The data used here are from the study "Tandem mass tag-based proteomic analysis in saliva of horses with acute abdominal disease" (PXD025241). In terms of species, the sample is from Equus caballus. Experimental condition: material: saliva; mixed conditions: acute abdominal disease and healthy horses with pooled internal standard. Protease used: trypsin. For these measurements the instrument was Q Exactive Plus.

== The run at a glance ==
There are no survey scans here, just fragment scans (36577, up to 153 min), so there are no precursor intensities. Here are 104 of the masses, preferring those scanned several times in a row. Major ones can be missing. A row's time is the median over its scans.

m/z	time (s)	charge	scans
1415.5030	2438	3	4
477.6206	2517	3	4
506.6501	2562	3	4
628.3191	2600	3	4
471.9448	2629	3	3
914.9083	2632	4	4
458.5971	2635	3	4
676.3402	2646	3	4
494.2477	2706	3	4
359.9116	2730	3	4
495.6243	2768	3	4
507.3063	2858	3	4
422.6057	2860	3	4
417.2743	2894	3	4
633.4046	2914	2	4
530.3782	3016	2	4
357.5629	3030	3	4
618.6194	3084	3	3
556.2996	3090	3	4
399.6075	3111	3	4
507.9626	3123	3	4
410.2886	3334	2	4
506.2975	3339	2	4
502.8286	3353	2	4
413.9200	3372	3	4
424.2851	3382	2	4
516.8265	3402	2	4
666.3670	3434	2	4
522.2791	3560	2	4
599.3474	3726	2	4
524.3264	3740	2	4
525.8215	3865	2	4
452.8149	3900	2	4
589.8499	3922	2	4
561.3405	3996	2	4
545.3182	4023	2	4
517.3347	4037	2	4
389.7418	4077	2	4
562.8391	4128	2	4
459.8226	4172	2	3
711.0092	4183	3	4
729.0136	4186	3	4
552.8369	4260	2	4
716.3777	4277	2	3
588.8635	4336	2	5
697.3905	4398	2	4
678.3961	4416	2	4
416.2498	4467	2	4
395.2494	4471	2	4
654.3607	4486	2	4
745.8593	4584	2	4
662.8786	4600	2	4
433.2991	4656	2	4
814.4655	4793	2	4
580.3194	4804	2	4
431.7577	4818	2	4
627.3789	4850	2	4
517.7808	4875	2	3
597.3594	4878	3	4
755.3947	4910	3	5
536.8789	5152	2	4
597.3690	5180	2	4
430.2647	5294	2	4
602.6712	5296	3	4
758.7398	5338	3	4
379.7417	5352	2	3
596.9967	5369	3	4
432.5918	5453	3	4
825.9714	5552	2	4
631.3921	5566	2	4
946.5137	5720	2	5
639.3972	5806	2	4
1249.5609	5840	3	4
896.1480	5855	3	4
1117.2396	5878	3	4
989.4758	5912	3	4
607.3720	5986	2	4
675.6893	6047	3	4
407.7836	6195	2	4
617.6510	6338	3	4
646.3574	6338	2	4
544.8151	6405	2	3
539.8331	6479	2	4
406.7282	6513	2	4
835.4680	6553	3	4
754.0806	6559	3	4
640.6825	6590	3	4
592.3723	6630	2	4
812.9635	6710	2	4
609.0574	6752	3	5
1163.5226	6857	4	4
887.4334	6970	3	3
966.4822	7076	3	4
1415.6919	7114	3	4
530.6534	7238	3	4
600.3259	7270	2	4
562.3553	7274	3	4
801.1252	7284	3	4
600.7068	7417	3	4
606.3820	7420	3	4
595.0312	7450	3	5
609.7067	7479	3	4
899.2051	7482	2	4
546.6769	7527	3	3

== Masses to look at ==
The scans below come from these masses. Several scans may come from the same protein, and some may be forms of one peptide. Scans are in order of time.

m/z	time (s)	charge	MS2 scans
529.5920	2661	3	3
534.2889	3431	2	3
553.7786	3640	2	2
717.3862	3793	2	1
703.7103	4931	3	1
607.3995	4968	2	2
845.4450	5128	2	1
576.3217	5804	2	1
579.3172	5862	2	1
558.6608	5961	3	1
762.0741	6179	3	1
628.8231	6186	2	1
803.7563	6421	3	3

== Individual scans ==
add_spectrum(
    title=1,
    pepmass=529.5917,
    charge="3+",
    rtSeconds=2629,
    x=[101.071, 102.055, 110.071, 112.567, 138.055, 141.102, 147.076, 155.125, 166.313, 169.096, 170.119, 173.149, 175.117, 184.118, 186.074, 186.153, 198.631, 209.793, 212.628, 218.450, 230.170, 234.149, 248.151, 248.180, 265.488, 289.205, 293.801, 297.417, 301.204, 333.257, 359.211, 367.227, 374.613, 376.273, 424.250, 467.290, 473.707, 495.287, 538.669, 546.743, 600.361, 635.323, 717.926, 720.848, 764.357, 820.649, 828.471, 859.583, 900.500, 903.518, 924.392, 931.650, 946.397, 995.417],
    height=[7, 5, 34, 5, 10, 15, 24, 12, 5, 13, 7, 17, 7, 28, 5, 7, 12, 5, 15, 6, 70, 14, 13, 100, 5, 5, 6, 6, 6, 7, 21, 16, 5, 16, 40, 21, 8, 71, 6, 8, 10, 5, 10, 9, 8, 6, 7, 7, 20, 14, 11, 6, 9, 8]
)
Annotation: no ion series assigned
Match: unknown

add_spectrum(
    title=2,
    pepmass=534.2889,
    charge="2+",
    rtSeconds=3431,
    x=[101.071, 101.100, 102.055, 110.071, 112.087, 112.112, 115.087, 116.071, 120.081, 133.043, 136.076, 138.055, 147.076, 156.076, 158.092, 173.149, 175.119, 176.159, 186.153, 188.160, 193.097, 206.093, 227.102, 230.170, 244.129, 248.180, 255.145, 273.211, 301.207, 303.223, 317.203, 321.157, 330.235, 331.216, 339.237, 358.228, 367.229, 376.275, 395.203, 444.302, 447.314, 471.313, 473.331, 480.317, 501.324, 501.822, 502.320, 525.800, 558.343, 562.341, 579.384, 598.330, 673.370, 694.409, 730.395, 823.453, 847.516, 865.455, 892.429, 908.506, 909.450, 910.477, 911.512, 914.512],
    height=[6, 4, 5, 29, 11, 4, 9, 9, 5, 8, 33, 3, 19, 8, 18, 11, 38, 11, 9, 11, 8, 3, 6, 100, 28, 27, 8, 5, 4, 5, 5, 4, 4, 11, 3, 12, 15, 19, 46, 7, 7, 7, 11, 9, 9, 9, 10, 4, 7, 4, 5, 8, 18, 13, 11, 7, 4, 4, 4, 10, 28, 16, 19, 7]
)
Annotation: 112.087 (imm(R-NH3)) | 136.076 (imm(Y)) | 158.092 (y1-NH3) | 175.119 (y1) | 230.170 (intact tag) | 303.223 (a1) | 321.157 (y2-NH3) | 331.216 (b1) | 395.203 (y3) | 444.302 (b2) | 558.343 (b3) | 673.370 (b4) | 730.395 (b5)
Match: (tmt)-TLNN(deam)GYR
Est. probability: 99%
Protein: Carbonic anhydrase (CA6, B7X749)

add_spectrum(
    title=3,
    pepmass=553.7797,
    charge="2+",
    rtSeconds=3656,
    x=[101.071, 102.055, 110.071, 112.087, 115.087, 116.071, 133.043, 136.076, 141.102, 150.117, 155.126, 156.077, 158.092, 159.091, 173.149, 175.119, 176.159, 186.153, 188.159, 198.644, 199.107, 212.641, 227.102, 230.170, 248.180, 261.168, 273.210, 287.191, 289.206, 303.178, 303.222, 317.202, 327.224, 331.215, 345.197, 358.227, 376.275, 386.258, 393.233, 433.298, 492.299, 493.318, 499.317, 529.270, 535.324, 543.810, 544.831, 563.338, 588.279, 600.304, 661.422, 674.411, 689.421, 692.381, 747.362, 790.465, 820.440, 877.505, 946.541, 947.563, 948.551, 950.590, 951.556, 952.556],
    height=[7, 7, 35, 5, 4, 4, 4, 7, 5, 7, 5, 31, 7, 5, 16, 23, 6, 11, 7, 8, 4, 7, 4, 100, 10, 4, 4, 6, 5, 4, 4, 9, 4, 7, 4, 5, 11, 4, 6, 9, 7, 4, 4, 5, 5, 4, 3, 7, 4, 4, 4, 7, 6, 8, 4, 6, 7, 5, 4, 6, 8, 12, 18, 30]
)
Annotation: 101.071 (imm(Q)) | 102.055 (imm(E)) | 110.071 (imm(H)) | 136.076 (imm(Y)) | 156.077 (y1) | 230.170 (intact tag) | 393.233 (b1) | 492.299 (b2) | 563.338 (b3) | 692.381 (b4) | 820.440 (b5)
Match: (tmt)-YVAEQMH
Est. probability: 80%
Protein: Carbonic anhydrase (CA6, B7X749), if the peptide is right

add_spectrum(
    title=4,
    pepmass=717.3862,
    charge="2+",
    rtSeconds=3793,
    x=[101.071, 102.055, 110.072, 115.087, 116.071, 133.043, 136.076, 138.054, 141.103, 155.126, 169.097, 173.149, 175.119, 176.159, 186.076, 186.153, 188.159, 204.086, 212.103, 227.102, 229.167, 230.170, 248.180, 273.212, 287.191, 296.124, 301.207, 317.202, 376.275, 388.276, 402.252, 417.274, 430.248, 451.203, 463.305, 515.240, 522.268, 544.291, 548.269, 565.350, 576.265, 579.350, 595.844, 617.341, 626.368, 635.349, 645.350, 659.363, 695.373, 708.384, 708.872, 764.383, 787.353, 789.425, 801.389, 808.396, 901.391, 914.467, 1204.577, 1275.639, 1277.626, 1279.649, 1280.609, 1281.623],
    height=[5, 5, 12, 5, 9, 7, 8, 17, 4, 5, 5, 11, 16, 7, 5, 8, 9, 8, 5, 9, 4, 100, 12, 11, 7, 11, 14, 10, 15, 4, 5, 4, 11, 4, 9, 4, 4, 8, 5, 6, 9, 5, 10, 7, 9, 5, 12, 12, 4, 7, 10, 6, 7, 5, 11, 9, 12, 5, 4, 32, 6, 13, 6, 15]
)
Annotation: 102.055 (imm(E)) | 136.076 (imm(Y)) | 230.170 (intact tag) | 273.212 (a1) | 301.207 (b1) | 376.275 (y1) | 402.252 (a2) | 430.248 (b2) | 463.305 (y2) | 544.291 (b3) | 626.368 (y3) | 708.384 (p-H2O++) | 708.872 (p-NH3++) | 789.425 (y4) | 808.396 (b5)
Match: (tmt)-AENTYYSK(tmt)
Est. probability: 99%
Protein: Carbonic anhydrase (CA6, B7X749)

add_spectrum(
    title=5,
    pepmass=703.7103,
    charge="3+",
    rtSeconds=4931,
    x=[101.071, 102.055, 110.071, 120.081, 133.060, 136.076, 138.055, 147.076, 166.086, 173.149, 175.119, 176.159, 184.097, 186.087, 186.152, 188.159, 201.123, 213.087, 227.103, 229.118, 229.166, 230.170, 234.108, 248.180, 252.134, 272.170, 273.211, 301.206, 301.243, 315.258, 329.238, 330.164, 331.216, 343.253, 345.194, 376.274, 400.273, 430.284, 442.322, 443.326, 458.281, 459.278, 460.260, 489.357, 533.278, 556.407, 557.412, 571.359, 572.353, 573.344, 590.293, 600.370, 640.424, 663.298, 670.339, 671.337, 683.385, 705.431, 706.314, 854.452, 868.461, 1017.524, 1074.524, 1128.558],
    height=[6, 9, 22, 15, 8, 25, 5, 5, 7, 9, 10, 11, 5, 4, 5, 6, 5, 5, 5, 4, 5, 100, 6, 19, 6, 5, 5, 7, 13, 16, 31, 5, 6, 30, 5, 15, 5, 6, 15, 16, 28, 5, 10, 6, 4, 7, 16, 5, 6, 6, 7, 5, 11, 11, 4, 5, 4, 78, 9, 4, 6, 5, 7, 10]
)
Annotation: 101.071 (imm(Q)) | 102.055 (imm(E)) | 175.119 (y1) | 230.170 (intact tag) | 301.243 (a1) | 329.238 (b1) | 430.284 (a2) | 458.281 (b2) | 572.353 (y5) | 683.385 (b4) | 868.461 (b6) | 1128.558 (y11)
Match: (tmt)-VEPQQGIPGDDTALNGIR
Est. probability: 90%
Protein: Vitelline membrane outer layer protein 1 homolog (VMO1, A0A9L0SQR9)

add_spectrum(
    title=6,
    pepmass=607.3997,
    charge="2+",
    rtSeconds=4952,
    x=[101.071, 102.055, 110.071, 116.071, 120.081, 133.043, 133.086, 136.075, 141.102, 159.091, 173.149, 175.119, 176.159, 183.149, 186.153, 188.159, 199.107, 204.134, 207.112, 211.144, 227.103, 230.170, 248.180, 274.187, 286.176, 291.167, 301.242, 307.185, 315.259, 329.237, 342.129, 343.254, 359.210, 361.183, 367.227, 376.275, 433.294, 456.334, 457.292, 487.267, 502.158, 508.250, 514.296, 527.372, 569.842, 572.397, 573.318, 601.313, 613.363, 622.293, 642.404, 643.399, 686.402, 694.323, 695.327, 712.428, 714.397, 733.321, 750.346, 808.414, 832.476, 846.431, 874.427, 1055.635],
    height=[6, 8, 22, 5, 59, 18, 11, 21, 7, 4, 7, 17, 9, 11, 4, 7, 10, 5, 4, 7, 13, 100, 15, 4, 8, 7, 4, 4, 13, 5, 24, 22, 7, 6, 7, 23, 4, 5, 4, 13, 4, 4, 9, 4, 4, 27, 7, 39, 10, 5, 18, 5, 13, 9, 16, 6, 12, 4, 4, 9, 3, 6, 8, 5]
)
Annotation: no ion series assigned
Match: no confident match

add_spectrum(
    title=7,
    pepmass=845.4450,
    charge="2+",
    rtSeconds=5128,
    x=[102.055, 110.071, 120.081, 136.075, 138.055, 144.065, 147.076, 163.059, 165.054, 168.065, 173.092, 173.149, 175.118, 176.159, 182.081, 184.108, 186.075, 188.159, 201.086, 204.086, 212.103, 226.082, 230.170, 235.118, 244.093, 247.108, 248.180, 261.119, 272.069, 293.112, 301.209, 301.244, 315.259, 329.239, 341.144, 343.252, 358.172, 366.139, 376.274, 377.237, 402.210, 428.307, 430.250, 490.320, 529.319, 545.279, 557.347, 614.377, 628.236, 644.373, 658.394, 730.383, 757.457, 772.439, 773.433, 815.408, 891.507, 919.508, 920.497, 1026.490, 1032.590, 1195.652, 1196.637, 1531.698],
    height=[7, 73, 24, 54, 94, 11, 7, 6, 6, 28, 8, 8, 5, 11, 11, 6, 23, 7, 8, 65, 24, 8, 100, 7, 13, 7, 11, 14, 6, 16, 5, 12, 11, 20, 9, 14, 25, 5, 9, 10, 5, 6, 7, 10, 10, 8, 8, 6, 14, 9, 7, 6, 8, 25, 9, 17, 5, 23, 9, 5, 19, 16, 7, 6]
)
Annotation: 102.055 (imm(E)) | 110.071 (imm(H)) | 120.081 (imm(F)) | 136.075 (imm(Y)) | 147.076 (y1) | 230.170 (intact tag) | 244.093 (y2-NH3) | 261.119 (y2) | 301.244 (a1) | 329.239 (b1) | 341.144 (y3-NH3) | 358.172 (y3) | 428.307 (b2) | 557.347 (b3) | 658.394 (b4) | 772.439 (b5) | 891.507 (a6) | 919.508 (b6) | 1032.590 (b7) | 1195.652 (b8)
Match: (tmt)-VVETNFIYHPNQ
Est. probability: 99%
Protein: Carbonic anhydrase (CA6, B7X749)

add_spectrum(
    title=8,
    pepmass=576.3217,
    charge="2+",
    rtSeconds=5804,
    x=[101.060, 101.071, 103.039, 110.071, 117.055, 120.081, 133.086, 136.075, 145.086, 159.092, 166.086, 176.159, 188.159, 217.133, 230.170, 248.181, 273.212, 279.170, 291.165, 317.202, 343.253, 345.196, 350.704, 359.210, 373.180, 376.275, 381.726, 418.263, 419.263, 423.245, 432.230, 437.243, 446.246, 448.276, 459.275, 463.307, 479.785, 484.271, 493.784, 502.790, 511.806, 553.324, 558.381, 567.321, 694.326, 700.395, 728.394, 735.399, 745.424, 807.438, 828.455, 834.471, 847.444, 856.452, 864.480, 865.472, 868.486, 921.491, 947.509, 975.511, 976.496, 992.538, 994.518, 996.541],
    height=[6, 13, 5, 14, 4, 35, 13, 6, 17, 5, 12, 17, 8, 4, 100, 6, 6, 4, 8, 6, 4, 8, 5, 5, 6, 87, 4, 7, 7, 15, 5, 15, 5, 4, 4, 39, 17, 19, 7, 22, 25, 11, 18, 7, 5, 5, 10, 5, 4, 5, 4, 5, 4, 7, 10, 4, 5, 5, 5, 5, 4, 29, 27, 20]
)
Annotation: no ion series assigned
Match: unknown

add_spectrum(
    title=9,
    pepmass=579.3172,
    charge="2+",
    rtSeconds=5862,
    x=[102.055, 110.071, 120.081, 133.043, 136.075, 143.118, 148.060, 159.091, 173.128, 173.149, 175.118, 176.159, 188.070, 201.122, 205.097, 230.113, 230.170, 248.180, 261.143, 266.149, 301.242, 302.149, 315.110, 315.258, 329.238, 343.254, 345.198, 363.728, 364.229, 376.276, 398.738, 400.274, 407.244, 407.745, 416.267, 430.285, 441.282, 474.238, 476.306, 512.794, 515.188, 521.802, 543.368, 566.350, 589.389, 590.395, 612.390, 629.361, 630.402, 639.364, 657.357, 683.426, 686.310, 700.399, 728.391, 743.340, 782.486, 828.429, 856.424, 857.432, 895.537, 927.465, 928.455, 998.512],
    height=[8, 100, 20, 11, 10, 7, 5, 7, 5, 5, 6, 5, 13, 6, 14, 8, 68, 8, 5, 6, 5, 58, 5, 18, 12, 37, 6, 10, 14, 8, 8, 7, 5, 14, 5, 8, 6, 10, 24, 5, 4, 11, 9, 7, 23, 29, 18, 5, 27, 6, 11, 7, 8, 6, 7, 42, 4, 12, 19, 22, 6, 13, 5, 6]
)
Annotation: 102.055 (imm(E)) | 230.170 (intact tag) | 345.198 (b1) | 474.238 (b2) | 686.310 (b4) | 743.340 (b5) | 828.429 (a6) | 856.424 (b6) | 927.465 (b7)
Match: (tmt)-DEPDGLAVL
Est. probability: 75%
Protein: Carbonic anhydrase (CA6, B7X749), if the peptide is right

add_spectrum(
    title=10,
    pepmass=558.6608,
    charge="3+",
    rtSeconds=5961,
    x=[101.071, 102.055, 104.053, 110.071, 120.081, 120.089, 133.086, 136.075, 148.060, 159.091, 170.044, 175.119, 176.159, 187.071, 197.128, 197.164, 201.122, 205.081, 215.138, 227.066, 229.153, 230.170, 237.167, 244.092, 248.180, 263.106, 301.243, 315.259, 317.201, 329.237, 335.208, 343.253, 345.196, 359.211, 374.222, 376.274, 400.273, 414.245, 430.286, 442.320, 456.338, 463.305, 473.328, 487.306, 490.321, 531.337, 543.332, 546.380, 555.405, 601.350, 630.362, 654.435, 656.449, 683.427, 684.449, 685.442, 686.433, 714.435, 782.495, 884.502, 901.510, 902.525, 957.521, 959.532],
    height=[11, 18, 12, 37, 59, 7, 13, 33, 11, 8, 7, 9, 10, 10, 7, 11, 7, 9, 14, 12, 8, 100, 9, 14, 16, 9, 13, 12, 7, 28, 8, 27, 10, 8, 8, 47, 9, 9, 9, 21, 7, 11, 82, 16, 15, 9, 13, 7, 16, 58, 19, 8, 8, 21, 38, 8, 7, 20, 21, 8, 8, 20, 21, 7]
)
Annotation: 101.071 (imm(Q)) | 104.053 (imm(M)) | 230.170 (intact tag) | 237.167 (y2++) | 317.201 (b1) | 374.222 (b2) | 376.274 (y1) | 473.328 (y2) | 487.306 (b3) | 601.350 (b4) | 686.433 (a5) | 714.435 (b5) | 957.521 (b7)
Match: (tmt)-SGLNIQDMLPK(tmt)
Est. probability: 99%
Protein: Carbonic anhydrase (CA6, B7X749)

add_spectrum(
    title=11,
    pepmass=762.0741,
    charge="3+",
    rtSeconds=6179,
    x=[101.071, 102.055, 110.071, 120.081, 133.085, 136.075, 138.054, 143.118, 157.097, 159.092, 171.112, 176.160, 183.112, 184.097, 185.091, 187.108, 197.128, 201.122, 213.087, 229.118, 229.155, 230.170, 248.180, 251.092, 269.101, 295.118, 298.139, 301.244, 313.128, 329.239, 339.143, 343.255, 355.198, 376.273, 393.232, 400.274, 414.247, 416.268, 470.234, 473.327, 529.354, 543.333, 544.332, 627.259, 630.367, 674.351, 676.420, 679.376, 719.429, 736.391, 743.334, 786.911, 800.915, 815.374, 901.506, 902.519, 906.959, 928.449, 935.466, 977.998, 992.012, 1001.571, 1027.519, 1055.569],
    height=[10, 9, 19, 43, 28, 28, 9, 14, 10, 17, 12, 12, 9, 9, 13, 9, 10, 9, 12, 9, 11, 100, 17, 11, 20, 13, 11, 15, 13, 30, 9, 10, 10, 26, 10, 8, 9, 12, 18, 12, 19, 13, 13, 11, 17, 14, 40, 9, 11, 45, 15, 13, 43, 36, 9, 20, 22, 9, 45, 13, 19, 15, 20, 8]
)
Annotation: 102.055 (imm(E)) | 136.075 (imm(Y)) | 230.170 (intact tag) | 393.232 (b1) | 736.391 (b9++) | 800.915 (b10++) | 815.374 (b5) | 906.959 (b12++) | 928.449 (b6) | 935.466 (b13++) | 992.012 (b14++) | 1027.519 (b15++)
Match: (tmt)-YGSYDIAK(tmt)DEPDGLAVL
Est. probability: 99%
Protein: Carbonic anhydrase (CA6, B7X749)

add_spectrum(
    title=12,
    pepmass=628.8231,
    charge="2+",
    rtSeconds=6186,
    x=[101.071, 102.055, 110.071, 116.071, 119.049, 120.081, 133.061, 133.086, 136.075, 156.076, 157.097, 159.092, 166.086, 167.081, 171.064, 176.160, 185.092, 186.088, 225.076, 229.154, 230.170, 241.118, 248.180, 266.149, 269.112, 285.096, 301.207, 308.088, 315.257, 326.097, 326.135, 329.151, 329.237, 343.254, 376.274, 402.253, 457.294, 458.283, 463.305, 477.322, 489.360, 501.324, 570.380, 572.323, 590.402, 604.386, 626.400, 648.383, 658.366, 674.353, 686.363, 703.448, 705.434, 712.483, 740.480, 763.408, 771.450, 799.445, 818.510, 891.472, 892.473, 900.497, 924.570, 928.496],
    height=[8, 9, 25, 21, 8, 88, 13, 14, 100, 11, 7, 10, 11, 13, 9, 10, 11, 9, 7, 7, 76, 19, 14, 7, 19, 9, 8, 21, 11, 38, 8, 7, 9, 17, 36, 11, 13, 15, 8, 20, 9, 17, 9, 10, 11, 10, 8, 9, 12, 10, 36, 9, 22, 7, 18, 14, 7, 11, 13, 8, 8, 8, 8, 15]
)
Annotation: 102.055 (imm(E)) | 120.081 (imm(F)) | 136.075 (imm(Y)) | 166.086 (y1) | 230.170 (intact tag) | 315.257 (a1) | 329.151 (y2) | 343.254 (b1) | 458.283 (b2) | 572.323 (b3) | 686.363 (b4) | 771.450 (a5) | 799.445 (b5) | 900.497 (a6) | 928.496 (b6)
Match: (tmt)-IDNNLEYF
Est. probability: 90%
Protein: Carbonic anhydrase (CA6, B7X749)

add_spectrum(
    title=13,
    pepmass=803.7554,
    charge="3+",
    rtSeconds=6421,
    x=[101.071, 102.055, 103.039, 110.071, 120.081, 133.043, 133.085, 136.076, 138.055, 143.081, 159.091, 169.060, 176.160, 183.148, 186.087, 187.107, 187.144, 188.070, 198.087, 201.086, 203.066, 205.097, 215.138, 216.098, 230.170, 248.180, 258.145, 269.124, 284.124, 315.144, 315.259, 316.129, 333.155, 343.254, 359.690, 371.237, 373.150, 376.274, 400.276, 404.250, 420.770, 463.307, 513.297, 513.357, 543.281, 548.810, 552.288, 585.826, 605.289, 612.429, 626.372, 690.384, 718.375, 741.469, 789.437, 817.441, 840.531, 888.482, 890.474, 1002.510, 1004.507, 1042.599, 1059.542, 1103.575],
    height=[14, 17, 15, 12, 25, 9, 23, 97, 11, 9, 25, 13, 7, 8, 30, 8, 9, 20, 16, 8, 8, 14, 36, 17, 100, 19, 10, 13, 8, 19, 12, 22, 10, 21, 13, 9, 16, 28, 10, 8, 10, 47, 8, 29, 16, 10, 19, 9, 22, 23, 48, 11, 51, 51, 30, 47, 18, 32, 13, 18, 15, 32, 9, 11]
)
Compared with scan 4, this peptide measures about 975.49 Da heavier. Recurring here: scan 4's y1, y2, y3 and y4.
Annotation: 102.055 (imm(E)) | 136.076 (imm(Y)) | 230.170 (intact tag) | 376.274 (y1) | 400.276 (b2) | 463.307 (y2) | 513.357 (b3) | 612.429 (b4) | 626.372 (y3) | 741.469 (b5) | 789.437 (y4) | 840.531 (b6) | 890.474 (y5) | 1004.507 (y6) | 1042.599 (b8)
Match: (tmt)-AVLVEVSDYAENTYYSK(tmt)
Est. probability: 99%
Protein: Carbonic anhydrase (CA6, B7X749)

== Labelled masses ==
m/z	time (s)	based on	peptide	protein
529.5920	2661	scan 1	unassigned	-
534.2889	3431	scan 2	(tmt)-TLNN(deam)GYR	CA6
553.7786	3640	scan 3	(tmt)-YVAEQMH (uncertain)	CA6, if the peptide is right
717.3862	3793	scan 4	(tmt)-AENTYYSK(tmt)	CA6
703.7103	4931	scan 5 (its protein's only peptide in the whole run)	(tmt)-VEPQQGIPGDDTALNGIR	VMO1 (rests on one peptide)
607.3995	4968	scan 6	unassigned	-
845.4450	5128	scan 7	(tmt)-VVETNFIYHPNQ	CA6
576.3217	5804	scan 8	unassigned	-
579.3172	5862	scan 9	(tmt)-DEPDGLAVL (uncertain)	CA6, if the peptide is right
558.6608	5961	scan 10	(tmt)-SGLNIQDMLPK(tmt)	CA6
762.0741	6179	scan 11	(tmt)-YGSYDIAK(tmt)DEPDGLAVL	CA6
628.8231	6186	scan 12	(tmt)-IDNNLEYF	CA6
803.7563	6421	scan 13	(tmt)-AVLVEVSDYAENTYYSK(tmt)	CA6

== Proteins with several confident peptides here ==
- Scans 2, 4, 7, 10, 11, 12 and 13: 7 peptides of Carbonic anhydrase (CA6, B7X749). These scans cover residues 144-177, 195-205, 256-262, 271-282 and 297-304 of its 319 residues. Scans 3 and 9 may belong here too.